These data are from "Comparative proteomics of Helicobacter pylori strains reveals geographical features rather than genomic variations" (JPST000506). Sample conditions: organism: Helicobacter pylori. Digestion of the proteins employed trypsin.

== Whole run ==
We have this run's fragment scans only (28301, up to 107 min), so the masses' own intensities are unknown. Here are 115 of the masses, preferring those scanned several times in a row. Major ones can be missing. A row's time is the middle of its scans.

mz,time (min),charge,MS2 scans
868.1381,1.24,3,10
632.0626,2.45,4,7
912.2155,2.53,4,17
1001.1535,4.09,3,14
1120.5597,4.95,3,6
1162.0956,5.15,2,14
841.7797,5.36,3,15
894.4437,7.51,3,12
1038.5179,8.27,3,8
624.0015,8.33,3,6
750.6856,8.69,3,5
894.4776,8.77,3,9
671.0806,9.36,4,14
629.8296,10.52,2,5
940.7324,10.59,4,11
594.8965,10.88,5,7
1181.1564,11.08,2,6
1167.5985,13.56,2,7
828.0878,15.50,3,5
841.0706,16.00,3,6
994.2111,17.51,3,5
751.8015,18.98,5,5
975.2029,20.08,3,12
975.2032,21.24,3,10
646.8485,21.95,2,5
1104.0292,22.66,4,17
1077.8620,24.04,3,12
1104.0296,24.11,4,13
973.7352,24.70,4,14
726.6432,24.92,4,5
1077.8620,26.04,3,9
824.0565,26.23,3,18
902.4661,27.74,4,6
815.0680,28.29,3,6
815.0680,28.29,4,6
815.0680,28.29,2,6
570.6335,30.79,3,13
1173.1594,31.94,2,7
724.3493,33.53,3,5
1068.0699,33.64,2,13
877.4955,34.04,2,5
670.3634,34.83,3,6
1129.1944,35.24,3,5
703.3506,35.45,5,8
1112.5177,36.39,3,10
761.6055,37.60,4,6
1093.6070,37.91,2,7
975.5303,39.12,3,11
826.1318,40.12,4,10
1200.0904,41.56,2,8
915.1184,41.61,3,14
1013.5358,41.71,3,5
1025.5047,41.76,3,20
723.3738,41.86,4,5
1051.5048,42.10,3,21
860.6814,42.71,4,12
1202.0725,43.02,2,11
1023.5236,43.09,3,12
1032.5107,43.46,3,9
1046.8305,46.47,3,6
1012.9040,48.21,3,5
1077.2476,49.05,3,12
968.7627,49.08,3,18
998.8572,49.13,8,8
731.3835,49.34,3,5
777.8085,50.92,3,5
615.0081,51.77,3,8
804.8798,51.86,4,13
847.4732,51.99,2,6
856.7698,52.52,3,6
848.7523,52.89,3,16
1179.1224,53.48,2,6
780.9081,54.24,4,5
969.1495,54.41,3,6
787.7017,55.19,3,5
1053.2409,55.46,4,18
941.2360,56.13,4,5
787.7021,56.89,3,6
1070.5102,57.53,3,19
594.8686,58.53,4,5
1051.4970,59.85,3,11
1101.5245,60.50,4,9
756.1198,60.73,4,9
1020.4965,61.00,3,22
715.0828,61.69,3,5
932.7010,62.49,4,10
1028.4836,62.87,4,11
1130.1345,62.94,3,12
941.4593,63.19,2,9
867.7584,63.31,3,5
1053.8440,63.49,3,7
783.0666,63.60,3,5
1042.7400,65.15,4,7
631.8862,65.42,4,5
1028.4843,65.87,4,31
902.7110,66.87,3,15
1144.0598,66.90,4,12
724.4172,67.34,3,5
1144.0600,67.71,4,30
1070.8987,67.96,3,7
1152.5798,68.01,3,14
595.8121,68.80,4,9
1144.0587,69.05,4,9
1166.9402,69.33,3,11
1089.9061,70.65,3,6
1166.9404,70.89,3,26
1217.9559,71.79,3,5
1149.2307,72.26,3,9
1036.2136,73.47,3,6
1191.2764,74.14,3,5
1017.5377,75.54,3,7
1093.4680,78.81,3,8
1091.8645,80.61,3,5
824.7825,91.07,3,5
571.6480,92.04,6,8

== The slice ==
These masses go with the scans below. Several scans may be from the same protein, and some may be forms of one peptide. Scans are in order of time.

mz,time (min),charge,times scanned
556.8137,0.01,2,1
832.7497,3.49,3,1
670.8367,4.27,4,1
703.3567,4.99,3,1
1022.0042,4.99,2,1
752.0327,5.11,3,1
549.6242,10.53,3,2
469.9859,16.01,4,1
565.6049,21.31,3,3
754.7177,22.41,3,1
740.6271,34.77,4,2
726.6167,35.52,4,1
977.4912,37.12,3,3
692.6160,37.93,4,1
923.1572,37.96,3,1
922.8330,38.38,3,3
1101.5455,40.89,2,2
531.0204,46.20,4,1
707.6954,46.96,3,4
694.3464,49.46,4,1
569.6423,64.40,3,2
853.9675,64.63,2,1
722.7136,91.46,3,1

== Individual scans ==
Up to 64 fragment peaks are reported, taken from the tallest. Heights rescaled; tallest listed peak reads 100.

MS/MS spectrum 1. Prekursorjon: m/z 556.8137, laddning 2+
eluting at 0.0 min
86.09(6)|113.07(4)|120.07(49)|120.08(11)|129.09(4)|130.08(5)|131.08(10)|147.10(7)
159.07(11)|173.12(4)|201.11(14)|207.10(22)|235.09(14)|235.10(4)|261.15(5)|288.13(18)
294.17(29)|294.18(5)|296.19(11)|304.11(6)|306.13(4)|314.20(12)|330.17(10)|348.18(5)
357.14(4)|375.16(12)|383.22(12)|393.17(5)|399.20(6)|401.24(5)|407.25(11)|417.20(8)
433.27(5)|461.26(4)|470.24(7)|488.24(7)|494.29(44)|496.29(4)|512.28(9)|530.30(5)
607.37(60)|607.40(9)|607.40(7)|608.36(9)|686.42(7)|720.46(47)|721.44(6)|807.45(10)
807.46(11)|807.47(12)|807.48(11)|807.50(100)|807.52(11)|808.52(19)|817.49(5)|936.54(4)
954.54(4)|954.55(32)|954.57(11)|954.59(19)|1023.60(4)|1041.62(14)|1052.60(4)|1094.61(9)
Peak labels: y_7 (807.50), y_5 (607.37), y_6 (720.46), y_4 (494.29), y_9 (1041.62), b_4-H2O (375.16), y_8 (954.57), imm(F) (120.08), b_5-H2O (488.24), b_4 (393.17), y_2 (294.18), int SILS (401.24), y_8-H2O (936.54), y_9-H2O (1023.60)
Top hit: ASFSILSIFK - high, 99%

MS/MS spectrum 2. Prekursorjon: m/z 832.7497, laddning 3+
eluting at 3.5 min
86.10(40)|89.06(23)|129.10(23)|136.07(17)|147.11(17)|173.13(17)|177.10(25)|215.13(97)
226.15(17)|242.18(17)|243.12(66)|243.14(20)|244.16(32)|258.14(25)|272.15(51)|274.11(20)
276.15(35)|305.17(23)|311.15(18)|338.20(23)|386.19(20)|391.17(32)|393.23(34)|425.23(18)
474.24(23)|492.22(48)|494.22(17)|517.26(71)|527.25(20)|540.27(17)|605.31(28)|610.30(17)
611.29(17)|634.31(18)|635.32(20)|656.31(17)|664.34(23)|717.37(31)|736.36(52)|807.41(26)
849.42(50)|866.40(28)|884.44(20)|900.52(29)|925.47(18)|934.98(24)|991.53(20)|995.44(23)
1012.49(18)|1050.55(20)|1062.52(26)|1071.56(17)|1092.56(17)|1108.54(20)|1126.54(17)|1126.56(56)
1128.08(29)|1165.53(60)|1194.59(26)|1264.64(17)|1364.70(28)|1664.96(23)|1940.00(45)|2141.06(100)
Peak labels: y_19 (2141.06), y_6 (736.36), y_7 (849.42), y_4 (492.22), y_17 (1940.00), imm(L/I) (86.10), y_2 (276.15), y_3 (391.17), y_5 (605.31), y_19-NH3²⁺ (1062.52), y_2-H2O (258.14), y_16²⁺ (934.98), y_1-H2O (129.10), y_9-H2O (1108.54), y_7²⁺ (425.23), y_8 (1012.49), y_1 (147.11), b_5-NH3 (540.27), b_6-H2O (610.30), b_6-NH3 (611.29), y_9 (1126.54)
Top hit: ELISNASDALDKLNYLMLTDEK - high, 99%

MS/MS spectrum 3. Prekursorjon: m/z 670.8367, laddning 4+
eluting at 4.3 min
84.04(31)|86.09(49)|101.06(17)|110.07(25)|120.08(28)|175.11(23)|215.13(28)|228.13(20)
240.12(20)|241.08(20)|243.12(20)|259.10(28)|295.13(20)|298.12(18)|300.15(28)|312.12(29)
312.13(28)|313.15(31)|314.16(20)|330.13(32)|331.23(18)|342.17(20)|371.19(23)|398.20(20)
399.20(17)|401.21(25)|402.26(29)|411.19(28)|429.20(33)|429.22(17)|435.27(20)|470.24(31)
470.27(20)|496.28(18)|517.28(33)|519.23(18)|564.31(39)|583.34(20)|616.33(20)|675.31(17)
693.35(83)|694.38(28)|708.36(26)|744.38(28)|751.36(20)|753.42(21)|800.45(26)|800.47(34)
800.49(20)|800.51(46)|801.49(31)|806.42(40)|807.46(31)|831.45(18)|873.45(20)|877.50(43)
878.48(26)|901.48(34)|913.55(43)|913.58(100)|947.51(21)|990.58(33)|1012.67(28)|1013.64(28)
Peak labels: y_5 (693.35), imm(L/I) (86.09), y_6 (806.42), y_4 (564.31), y_8 (990.58), imm(E-H2O) (84.04), b_6-NH3²⁺ (300.15), b_7 (744.38), y_3 (435.27), b_6 (616.33)
Top hit: KAELSSQQFQGEVQELAIEEFLR picked at isotope +1 - very low, 25% / KAELSSQQFQGEVQ(deam)ELAIEEFLR - very low, 10% / KAELSSQQFQ(deam)GEVQELAIEEFLR - very low, 10% / KAELSSQQ(deam)FQGEVQELAIEEFLR - very low, 5%

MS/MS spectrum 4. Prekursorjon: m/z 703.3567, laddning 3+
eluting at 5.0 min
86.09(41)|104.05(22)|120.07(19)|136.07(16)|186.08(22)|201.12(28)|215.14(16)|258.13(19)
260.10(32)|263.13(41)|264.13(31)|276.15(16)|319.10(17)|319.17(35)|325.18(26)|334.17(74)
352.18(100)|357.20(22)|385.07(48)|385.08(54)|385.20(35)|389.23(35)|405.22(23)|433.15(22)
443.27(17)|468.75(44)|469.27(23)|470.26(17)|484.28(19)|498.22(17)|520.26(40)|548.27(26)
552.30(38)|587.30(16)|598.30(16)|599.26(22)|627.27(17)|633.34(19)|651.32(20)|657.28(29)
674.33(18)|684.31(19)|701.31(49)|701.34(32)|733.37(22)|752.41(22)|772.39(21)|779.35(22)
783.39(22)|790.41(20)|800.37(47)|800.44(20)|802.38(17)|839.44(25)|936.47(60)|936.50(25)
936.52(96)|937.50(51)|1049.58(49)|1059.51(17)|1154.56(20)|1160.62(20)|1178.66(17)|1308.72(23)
Peak labels: y_9 (1049.58), y_8²⁺ (468.75), y_4 (552.30), y_3 (389.23), b_7 (701.34), y_8 (936.50), y_7 (839.44), y_6 (752.41), b_11-H2O (1154.56), y_10-NH3 (1160.62), b_7-NH3 (684.31), b_10 (1059.51), y_2 (276.15)
Top hit: NAMDLGVVMQLPSSIYLEK - fairly high, 90%

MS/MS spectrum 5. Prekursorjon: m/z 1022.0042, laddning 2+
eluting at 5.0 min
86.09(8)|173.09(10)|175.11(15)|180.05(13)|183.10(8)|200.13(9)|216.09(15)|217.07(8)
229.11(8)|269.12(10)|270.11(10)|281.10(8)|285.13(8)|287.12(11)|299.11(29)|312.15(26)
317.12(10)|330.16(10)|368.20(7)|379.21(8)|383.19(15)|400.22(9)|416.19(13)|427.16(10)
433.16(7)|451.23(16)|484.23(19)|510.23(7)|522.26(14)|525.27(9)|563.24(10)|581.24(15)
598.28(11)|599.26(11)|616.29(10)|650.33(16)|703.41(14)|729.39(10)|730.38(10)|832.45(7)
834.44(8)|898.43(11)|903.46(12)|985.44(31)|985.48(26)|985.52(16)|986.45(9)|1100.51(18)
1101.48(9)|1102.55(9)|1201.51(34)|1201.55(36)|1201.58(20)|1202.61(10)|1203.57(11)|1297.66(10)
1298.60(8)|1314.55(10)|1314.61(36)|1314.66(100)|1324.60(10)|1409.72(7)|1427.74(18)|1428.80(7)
Peak labels: y_10 (1201.55), y_11 (1314.61), y_8 (985.48), b_5-H2O (484.23), y_9 (1100.51), y_12 (1427.74), y_5 (650.33), y_3 (451.23), b_4-H2O (383.19), y_4 (522.26), b_6-H2O (598.28), y_7 (898.43), b_6-NH3 (599.26), b_3 (330.16), b_7 (729.39), b_6 (616.29), int ATNI (400.22), y_12-H2O (1409.72)
Top hit: LDTATNILTDSFTQAFER - high, 99%

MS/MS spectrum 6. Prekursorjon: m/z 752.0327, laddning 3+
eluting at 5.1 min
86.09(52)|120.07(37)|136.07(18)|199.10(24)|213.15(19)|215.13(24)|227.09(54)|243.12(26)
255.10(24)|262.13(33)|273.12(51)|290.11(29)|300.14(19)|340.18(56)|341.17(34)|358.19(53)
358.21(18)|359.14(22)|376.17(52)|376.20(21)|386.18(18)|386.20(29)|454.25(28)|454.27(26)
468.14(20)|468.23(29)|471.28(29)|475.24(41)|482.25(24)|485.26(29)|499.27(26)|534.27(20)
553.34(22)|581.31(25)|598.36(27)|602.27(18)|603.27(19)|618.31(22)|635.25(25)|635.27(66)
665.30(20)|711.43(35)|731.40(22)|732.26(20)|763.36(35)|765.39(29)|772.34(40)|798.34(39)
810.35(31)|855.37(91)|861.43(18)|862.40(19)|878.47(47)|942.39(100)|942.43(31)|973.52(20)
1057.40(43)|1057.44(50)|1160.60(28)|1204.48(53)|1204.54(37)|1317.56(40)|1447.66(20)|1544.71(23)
Peak labels: y_8 (942.39), y_7 (855.37), y_5 (635.27), y_10 (1204.48), b_3 (273.12), y_9 (1057.44), y_4 (475.24), y_11 (1317.56), y_13²⁺ (772.34), y_6 (798.34), b_7 (711.43), y_2 (262.13), b_4 (386.20), b_6 (598.36), b_6-NH3 (581.31), b_5-NH3 (482.25), int PELFD (602.27)
Top hit: GTNLIVLPELFDSGYC(cam)VNDK - high, 99%

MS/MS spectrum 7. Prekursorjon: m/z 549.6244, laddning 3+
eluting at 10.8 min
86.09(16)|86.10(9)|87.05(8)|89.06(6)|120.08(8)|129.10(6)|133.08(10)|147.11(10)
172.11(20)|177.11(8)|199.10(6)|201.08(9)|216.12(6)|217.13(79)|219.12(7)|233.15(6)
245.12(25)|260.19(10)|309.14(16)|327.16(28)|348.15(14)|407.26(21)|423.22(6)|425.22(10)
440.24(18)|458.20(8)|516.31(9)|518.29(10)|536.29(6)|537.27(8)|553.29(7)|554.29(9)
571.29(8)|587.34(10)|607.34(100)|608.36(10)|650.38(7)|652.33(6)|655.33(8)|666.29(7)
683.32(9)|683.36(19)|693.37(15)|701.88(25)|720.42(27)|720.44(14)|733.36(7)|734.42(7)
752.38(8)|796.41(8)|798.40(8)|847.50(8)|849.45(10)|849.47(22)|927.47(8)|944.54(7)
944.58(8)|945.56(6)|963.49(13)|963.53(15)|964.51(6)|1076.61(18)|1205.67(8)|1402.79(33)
Peak labels: y_5 (607.34), y_12²⁺ (701.88), y_7 (849.47), y_3 (407.26), y_9 (1076.61), y_12-NH3²⁺ (693.37), y_6 (720.44), b_4-H2O (425.22), y_4-H2O (518.29), int PTQLN (554.29), imm(L/I) (86.10), b_7 (798.40), b_8 (927.47), b_5 (571.29), b_5-H2O (553.29)
Top hit: MIPTQLNEIAEFLK - fairly high, 90%

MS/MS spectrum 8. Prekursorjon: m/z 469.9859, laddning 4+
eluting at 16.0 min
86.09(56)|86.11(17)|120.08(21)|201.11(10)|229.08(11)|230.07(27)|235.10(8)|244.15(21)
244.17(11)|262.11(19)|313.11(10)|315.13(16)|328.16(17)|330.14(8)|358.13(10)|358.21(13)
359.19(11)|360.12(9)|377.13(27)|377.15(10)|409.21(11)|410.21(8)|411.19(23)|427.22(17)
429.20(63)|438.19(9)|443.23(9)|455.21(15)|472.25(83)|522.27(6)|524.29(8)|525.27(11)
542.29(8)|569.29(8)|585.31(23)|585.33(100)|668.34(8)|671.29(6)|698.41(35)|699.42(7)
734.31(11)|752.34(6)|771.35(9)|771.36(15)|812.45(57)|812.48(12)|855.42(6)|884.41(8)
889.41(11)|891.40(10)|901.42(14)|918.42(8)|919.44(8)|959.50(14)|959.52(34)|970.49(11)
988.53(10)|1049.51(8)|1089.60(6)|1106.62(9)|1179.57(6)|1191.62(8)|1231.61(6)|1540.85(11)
Peak labels: y_5 (585.33), y_4 (472.25), b_4 (429.20), y_7 (812.45), y_6 (698.41), y_8 (959.52), b_4-H2O (411.19), b_3 (328.16), b_7 (771.36), b_8-NH3 (901.42), y_3 (358.21), y_2 (244.17), b_5-NH3 (525.27), y_9 (1106.62), int NNT (330.14), b_5-H2O (524.29), b_5 (542.29), y_11²⁺ (668.34), b_8 (918.42), int FFNL (522.27)
Top hit: VNNTLNDFFNLLNNPK - high, 99%

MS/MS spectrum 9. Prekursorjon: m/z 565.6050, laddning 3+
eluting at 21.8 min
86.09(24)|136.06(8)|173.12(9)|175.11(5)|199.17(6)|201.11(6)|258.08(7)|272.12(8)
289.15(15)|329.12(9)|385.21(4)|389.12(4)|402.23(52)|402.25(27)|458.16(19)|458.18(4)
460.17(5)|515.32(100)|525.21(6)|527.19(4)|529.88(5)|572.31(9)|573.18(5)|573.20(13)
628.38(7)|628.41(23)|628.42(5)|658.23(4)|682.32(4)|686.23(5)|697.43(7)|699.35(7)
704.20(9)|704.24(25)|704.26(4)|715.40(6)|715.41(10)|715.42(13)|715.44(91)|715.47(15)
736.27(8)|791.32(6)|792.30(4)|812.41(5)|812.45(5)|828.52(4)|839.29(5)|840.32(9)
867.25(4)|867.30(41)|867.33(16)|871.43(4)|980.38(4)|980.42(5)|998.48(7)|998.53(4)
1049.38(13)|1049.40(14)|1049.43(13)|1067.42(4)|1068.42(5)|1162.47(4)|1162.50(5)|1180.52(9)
Peak labels: nothing assigned
Top hit: no confident match

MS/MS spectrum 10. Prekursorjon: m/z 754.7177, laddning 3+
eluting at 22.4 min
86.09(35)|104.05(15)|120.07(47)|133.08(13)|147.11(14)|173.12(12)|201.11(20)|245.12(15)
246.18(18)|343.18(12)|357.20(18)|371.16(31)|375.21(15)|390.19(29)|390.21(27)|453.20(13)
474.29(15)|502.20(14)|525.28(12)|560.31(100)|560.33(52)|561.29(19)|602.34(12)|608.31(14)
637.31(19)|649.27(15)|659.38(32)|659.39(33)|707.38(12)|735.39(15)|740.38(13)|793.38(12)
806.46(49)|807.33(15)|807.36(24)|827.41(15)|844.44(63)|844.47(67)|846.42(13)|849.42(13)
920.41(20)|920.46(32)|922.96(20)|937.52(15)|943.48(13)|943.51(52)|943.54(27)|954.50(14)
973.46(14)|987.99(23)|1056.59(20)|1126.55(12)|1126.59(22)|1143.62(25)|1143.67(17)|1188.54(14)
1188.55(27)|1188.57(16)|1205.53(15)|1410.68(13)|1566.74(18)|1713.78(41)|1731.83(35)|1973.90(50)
Peak labels: y_7 (844.44), y_8 (943.51), imm(L/I) (86.09), b_12-H2O (1188.55), y_10 (1143.62), y_10-NH3 (1126.59), b_9 (920.41), y_9 (1056.59), y_3-H2O (357.20), y_2 (246.18), y_7-NH3 (827.41), y_4 (474.29), b_8 (807.33), b_6 (649.27), b_10-H2O (973.46), y_1 (147.11), y_5 (602.34)
Top hit: FN(deam)SADISALAQSLVNQQVEVK - fairly high, 85%

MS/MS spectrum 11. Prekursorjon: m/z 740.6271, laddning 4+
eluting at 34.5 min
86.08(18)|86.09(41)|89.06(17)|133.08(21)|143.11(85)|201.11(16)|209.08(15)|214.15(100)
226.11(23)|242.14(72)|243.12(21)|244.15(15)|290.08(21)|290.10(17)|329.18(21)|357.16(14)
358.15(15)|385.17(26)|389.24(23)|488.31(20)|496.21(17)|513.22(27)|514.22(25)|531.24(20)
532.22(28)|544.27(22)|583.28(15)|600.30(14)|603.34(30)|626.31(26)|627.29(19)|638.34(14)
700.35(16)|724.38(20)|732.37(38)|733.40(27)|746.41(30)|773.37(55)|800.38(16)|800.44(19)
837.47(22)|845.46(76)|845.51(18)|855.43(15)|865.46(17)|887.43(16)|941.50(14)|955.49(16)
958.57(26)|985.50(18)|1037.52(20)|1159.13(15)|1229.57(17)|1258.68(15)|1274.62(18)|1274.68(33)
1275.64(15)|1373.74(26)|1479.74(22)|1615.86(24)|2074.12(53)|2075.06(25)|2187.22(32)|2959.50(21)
Peak labels: y_7 (845.46), b_7 (773.37), imm(L/I) (86.09), y_11 (1274.68), y_5 (603.34), b_5-H2O (513.22), b_6-H2O (626.31), y_8 (958.57), y_12 (1373.74), b_3 (329.18), prec (2959.50), b_5 (531.24), y_4 (488.31), y_18²⁺ (1037.52), y_17-NH3²⁺ (985.50), y_15²⁺ (865.46), b_9-H2O (955.49), y_22²⁺ (1258.68)
Top hit: (cam)-IASDSLEISQEIDKVSNDILEDVNKK - low, 40%

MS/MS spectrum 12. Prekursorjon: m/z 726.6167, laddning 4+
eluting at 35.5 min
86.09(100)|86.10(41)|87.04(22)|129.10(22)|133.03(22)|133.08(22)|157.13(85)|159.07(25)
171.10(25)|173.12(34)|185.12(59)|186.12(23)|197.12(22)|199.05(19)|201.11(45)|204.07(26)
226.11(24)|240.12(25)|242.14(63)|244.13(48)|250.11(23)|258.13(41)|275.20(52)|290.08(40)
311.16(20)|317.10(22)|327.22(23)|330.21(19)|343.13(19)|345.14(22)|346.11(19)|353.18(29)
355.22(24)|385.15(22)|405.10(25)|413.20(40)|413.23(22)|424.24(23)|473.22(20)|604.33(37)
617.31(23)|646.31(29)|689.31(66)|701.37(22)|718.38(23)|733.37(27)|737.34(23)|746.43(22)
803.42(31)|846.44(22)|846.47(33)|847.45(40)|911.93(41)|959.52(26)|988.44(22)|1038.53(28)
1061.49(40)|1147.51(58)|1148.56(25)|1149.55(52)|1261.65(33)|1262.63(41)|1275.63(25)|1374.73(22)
Peak labels: y_5 (604.33), y_7 (846.47), y_6 (733.37), y_11 (1275.63), y_12 (1374.73)
Top hit: IASDSLEISQEIDKVSNDILEDVN(deam)KK - low, 45%

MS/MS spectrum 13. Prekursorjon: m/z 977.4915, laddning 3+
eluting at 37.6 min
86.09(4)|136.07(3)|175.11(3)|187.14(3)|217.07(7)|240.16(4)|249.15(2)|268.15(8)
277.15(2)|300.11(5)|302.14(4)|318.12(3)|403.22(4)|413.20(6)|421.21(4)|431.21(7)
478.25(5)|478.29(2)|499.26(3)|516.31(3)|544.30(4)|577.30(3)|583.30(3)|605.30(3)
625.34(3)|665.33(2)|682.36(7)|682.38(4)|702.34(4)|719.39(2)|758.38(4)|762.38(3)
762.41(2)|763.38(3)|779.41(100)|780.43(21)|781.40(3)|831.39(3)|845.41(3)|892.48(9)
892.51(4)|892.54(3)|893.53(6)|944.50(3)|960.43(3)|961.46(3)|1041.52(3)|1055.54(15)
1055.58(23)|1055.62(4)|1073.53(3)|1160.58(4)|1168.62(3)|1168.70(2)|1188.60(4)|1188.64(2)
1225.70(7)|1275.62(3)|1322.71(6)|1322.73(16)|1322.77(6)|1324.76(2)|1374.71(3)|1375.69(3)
Peak labels: nothing assigned
Top hit: no reliable match

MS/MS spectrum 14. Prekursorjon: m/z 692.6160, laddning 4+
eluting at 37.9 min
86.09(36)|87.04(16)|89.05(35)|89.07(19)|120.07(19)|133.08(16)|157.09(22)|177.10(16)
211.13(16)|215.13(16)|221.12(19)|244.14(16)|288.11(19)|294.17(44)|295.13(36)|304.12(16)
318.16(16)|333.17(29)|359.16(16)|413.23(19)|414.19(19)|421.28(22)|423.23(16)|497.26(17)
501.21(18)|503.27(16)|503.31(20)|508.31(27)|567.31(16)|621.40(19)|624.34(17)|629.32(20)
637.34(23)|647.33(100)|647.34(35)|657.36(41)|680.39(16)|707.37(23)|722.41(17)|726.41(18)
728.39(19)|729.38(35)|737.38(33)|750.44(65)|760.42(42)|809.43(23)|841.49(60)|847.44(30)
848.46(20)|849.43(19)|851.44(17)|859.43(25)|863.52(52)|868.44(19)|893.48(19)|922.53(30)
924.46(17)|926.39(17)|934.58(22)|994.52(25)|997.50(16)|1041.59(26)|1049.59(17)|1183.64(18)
Peak labels: b_7 (750.44), b_8 (863.52), y_8 (760.42), imm(L/I) (86.09), y_7 (647.34), y_9 (847.44), b_5 (508.31), y_10 (994.52), b_9 (934.58), int PPLL (421.28), y_7-H2O (629.32), b_6 (621.40), y_17-H2O²⁺ (851.44)
Top hit: SPPLLLEIANPSETPITFSLSGGIADK - fairly high, 90%
Probable second peptide in the scan: TADAAGDGTTTATVLAYSIFK (3+), giving b_4 (359.16), y_5 (657.36), y_7 (841.49), y_9 (1041.59)

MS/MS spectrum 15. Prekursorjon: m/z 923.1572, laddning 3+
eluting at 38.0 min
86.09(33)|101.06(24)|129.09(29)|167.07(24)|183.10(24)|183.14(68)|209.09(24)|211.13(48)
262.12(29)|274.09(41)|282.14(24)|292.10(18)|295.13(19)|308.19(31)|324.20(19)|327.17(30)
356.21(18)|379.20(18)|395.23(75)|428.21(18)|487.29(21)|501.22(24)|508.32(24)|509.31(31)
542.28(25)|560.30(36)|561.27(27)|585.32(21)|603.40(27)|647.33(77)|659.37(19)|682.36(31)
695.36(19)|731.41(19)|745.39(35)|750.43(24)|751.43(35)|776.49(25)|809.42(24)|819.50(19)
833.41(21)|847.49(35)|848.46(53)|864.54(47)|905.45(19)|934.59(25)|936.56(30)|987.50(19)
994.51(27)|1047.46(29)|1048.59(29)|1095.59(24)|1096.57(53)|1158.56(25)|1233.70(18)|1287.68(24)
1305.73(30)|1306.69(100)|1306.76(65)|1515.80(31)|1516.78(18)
The same neutral mass as scan 14, at another charge and at about the same time. The peaks in common include that scan's b_5, b_7, y_7 and y_10.
Peak labels: y_7 (647.33), b_4 (395.23), y_6 (560.30), y_13 (1305.73), b_10 (1048.59), b_6-H2O (603.40), y_10 (994.51), y_6-H2O (542.28), b_5 (508.32), b_7 (750.43), y_13-H2O (1287.68), int PITFSL (659.37), y_14-NH3²⁺ (695.36)
Top hit: SPPLLLEIANPSETPITFSLSGGIADK - fairly high, 90%

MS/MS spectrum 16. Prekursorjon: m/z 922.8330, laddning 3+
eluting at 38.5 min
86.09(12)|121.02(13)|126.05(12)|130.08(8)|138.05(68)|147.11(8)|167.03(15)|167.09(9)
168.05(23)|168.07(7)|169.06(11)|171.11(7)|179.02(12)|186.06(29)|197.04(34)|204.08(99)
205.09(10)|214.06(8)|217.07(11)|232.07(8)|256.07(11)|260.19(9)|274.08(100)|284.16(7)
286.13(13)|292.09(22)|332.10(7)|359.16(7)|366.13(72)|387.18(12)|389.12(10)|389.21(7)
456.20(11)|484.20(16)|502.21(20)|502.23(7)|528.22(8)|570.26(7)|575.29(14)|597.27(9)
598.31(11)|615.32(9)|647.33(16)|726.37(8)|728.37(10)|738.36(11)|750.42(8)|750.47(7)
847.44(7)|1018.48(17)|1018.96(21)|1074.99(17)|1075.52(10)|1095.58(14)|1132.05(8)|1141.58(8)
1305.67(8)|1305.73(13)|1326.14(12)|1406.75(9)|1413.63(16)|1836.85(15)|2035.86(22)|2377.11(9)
Peak labels: y_7 (647.33), y_11 (1095.58), y_14 (1406.75), y_1-NH3 (130.08), y_9 (847.44)
Top hit: SPPLLLEIANPSQTPITFSLSGGIADK - low, 60%

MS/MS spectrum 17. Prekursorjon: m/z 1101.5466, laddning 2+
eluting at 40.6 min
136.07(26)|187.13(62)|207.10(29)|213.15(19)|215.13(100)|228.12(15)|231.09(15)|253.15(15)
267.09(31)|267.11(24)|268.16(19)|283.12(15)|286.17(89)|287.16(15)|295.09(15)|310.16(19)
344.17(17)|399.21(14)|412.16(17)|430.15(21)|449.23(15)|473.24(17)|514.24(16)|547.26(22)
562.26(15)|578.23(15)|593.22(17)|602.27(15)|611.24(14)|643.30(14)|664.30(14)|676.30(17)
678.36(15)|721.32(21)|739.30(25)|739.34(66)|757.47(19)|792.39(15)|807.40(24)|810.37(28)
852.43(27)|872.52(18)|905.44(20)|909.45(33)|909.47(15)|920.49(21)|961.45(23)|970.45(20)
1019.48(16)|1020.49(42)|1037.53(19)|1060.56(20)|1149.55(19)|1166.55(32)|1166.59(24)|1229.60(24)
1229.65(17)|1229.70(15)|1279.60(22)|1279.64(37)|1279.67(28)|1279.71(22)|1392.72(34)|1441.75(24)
Peak labels: y_5 (739.34), y_8-NH3 (1020.49), y_10 (1279.64), y_11 (1392.72), y_7 (909.45), y_9 (1166.55), b_7 (810.37), y_6 (852.43), b_8-H2O (905.44), y_3 (473.24), b_5-H2O (562.26), b_14-NH3²⁺ (792.39)
Top hit: TLAYMTEIIEQGIHEYYK - low, 50% / TLAYMTELIEQGIHEYYK - low, 40%
Leucine and isoleucine cannot be told apart here.

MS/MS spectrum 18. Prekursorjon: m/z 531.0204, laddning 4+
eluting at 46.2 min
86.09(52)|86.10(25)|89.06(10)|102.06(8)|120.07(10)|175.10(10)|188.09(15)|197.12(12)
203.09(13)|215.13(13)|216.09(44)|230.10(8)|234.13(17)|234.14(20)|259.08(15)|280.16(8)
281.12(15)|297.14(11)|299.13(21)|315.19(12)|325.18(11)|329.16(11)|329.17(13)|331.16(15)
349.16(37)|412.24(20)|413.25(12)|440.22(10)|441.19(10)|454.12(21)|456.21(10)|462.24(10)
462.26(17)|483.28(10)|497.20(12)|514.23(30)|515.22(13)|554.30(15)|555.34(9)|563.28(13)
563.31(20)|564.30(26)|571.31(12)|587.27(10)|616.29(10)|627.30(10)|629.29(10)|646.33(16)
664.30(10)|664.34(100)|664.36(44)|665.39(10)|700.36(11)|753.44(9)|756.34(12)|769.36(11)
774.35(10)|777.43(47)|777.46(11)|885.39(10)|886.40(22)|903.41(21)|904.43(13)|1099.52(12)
Peak labels: y_7 (777.43), y_6 (664.36), b_5-H2O (514.23), imm(L/I) (86.10), b_8-NH3 (886.40), b_8 (903.41), y_5 (563.31), y_4 (462.26), y_6-H2O (646.33), y_3-H2O (331.16), b_5-NH3 (515.22), b_7-H2O (756.34), b_10-H2O (1099.52), b_7 (774.35), b_8-H2O (885.39), b_6-H2O (627.30)
Top hit: NTTQSLEEITNIITTIDSK - fairly high, 90%

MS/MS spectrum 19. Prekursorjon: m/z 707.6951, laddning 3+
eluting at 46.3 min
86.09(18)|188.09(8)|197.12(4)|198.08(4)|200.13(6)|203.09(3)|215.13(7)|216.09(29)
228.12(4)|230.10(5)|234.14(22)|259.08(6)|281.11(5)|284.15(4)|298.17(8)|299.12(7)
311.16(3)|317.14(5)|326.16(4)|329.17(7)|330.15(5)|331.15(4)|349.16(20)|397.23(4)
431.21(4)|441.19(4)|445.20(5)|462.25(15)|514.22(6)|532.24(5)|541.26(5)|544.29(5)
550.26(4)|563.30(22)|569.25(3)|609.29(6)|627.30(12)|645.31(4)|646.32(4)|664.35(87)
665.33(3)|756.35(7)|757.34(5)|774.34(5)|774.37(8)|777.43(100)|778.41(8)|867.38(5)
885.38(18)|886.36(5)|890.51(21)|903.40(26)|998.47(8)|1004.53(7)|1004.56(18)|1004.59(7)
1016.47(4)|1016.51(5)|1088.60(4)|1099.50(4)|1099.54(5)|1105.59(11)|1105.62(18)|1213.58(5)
Same neutral mass as scan 18, in a different charge state and at about the same time. The peaks in common include scan 18's b_7, b_8, y_5 and y_7.
Peak labels: y_7 (777.43), y_6 (664.35), b_8 (903.40), y_5 (563.30), y_8 (890.51), y_9 (1004.56), y_10 (1105.62), b_8-H2O (885.38), y_4 (462.25), b_6-H2O (627.30), b_9-H2O (998.47), b_7 (774.37), b_7-H2O (756.35), b_5-H2O (514.22), b_5 (532.24), b_10-H2O (1099.54), b_7-NH3 (757.34), b_8-NH3 (886.36), b_11-H2O (1213.58), b_4 (445.20), y_3-H2O (331.15), y_10-NH3 (1088.60), int TTID (431.21), b_9 (1016.47), b_6 (645.31)
Top hit: NTTQSLEEITNIITTIDSK - high, 99%

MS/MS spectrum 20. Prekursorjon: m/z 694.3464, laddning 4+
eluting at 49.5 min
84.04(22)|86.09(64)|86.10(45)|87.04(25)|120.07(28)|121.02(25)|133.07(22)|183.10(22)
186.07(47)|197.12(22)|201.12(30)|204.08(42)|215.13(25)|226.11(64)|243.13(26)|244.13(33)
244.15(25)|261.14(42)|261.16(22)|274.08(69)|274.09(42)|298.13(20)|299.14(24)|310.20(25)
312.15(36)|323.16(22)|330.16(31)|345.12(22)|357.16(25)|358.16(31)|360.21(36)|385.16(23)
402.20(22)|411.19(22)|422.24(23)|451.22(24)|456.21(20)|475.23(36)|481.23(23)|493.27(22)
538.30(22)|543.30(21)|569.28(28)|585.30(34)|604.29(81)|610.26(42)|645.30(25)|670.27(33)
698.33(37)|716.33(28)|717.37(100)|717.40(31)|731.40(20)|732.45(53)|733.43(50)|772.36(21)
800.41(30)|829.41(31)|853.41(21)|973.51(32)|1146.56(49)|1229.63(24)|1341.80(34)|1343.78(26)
Peak labels: y_6 (717.37), y_5 (604.29), y_10 (1146.56), imm(L/I) (86.10), b_7-H2O (698.33), y_2-NH3 (244.13), b_8 (829.41), int EID (358.16), b_6-H2O (569.28), b_7 (716.33), y_2 (261.16), imm(E-H2O) (84.04), b_5-H2O (456.21)
Top hit: IASDSLEISQEIDKVSNDILEDVNK - low, 60%

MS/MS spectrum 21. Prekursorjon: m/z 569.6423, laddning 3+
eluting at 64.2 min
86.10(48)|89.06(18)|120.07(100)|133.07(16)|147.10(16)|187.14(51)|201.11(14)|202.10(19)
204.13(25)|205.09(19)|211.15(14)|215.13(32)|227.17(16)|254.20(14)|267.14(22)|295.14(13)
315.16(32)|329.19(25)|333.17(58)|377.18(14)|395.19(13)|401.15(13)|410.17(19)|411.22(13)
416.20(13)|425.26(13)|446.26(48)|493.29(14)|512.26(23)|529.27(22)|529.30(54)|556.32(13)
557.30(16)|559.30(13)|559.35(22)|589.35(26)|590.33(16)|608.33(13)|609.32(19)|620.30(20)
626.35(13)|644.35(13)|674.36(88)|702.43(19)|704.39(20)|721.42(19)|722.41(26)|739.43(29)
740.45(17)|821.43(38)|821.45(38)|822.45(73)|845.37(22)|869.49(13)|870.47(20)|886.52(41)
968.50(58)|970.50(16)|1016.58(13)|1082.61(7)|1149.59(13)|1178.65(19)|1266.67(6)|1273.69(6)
Peak labels: y_6 (674.36), y_8 (968.50), b_5 (529.30), imm(L/I) (86.10), y_4 (446.26), y_7 (821.45), b_7 (739.43), b_7-NH3 (722.41), b_5-NH3 (512.26), y_5 (559.35), int PLFFD (620.30), y_10 (1178.65), b_6-NH3 (609.32), b_7-H2O (721.42), b_6-H2O (608.33), y_7²⁺ (411.22), b_6 (626.35), b_8-NH3 (869.49)
Top hit: TLLNSPLFFDILEGK - high, 99%

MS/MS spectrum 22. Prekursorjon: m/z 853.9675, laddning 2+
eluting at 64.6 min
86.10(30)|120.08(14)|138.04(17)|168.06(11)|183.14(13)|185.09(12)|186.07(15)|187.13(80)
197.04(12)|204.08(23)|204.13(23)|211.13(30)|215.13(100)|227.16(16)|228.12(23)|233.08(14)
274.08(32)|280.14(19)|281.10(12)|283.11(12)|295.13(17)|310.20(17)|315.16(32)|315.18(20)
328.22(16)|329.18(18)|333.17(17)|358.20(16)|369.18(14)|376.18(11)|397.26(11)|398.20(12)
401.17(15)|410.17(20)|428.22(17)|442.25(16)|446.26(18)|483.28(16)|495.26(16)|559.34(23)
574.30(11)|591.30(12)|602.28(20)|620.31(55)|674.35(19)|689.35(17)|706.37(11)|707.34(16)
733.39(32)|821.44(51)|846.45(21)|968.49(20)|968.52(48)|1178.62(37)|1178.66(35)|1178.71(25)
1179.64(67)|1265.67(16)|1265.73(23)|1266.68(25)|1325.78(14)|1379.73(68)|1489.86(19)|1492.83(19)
Same neutral mass as scan 21, in a different charge state and at about the same time. Recurring here: that scan's y_4, y_5, y_7 and y_10.
Peak labels: y_12 (1379.73), int PLFFD (620.31), y_7 (821.44), y_8 (968.52), y_10 (1178.66), int PLFFDI (733.39), imm(L/I) (86.10), y_5 (559.34), y_4 (446.26), y_3 (333.17), b_3 (328.22), y_11 (1265.67)
Top hit: TLLNSPLFFDILEGK - high, 99%

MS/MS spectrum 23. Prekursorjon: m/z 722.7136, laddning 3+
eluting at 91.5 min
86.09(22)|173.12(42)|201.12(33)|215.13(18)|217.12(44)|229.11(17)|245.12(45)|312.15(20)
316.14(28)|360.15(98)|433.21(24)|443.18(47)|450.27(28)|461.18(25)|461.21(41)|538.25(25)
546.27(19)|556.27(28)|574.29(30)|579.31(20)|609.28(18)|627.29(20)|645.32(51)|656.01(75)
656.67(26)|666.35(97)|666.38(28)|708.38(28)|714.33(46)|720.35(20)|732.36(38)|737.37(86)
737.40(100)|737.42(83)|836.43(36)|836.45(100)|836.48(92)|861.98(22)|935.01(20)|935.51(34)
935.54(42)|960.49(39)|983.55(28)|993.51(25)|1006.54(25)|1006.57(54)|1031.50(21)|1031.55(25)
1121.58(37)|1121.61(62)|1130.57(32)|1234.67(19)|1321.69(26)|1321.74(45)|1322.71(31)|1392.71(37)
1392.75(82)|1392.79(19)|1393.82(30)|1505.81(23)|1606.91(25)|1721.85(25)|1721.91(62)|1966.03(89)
Peak labels: y_6 (737.40), y_7 (836.45), y_5 (666.35), y_18 (1966.03), y_13 (1392.75), y_18³⁺ (656.01), y_16 (1721.91), y_9 (1006.57), int PFDTLA (645.32), y_8 (935.54), int TPFD (461.21), y_10 (1121.58), y_17²⁺ M+1 (935.51), y_12 (1321.69), y_14 (1505.81), y_17²⁺ (935.01), y_11 (1234.67)
Top hit: VTPFDTLASIDAVVASEFRK - high, 99%

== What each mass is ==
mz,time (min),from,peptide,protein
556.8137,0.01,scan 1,ASFSILSIFK,sdaA
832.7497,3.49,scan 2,ELISNASDALDKLNYLMLTDEK,a variant or close relative of htpG
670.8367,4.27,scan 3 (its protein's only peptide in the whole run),KAELSSQQFQGEVQELAIEEFLR picked at isotope +1 (only a guess),"DUF2130 domain-containing protein (A0AAE7TRG5), if the peptide is right (rests on one peptide)"
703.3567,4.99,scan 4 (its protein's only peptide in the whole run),NAMDLGVVMQLPSSIYLEK,glmU (rests on one peptide)
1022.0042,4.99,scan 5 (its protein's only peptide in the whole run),LDTATNILTDSFTQAFER,type I site-specific deoxyribonuclease (A0A238GUN0) (rests on one peptide)
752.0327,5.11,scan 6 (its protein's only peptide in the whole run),GTNLIVLPELFDSGYC(cam)VNDK,a variant or close relative of Carbon-nitrogen hydrolase family protein (A0ABD7CB51) (rests on one peptide)
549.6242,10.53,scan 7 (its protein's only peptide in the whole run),MIPTQLNEIAEFLK,Restriction endonuclease (A0ABD4B4W6) (rests on one peptide)
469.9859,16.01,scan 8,VNNTLNDFFNLLNNPK,Methyl-accepting chemotaxis protein (TlpA) (A0A6F8EBP9)
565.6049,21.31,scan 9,unassigned,-
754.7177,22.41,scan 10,FN(deam)SADISALAQSLVNQQVEVK,DUF1523 domain-containing protein (A0A2T6VYL2)
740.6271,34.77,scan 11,(cam)-IASDSLEISQEIDKVSNDILEDVNKK (only a guess),"Methyl-accepting chemotaxis protein (A0ABD6HHP7), if the peptide is right"
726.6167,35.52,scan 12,IASDSLEISQEIDKVSNDILEDVN(deam)KK (only a guess),"Methyl-accepting chemotaxis protein (A0ABD6HHP7), if the peptide is right"
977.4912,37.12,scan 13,unassigned,-
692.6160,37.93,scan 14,SPPLLLEIANPSETPITFSLSGGIADK,Flagellar hook protein FlgE (A0ABD7CCG7) (or a close relative)
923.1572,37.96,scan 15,SPPLLLEIANPSETPITFSLSGGIADK,Flagellar hook protein FlgE (A0ABD7CCG7) (or a close relative)
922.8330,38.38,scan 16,SPPLLLEIANPSQTPITFSLSGGIADK (uncertain),"Flagellar hook protein FlgE (A0ABD7CCG7), if the peptide is right"
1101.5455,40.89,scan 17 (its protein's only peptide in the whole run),TLAYMTEIIEQGIHEYYK (I or L uncertain),tlpB (rests on one peptide)
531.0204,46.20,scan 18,NTTQSLEEITNIITTIDSK,Methyl-accepting chemotaxis protein (TlpA) (A0A6F8EBP9)
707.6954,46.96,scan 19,NTTQSLEEITNIITTIDSK,Methyl-accepting chemotaxis protein (TlpA) (A0A6F8EBP9)
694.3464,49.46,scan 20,IASDSLEISQEIDKVSNDILEDVNK (uncertain),"Methyl-accepting chemotaxis protein (A0ABD6HHP7), if the peptide is right"
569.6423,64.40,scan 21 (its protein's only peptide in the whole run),TLLNSPLFFDILEGK,hrcA (rests on one peptide)
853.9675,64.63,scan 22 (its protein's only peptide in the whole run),TLLNSPLFFDILEGK,hrcA (rests on one peptide)
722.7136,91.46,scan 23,VTPFDTLASIDAVVASEFRK,a variant or close relative of COG3014 family protein (A0AAE7PKV9)

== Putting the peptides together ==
- Scans 8, 18 and 19: 2 peptides of Methyl-accepting chemotaxis protein (TlpA) (A0A6F8EBP9). These scans cover residues 271-286 and 455-473 of its 612 residues.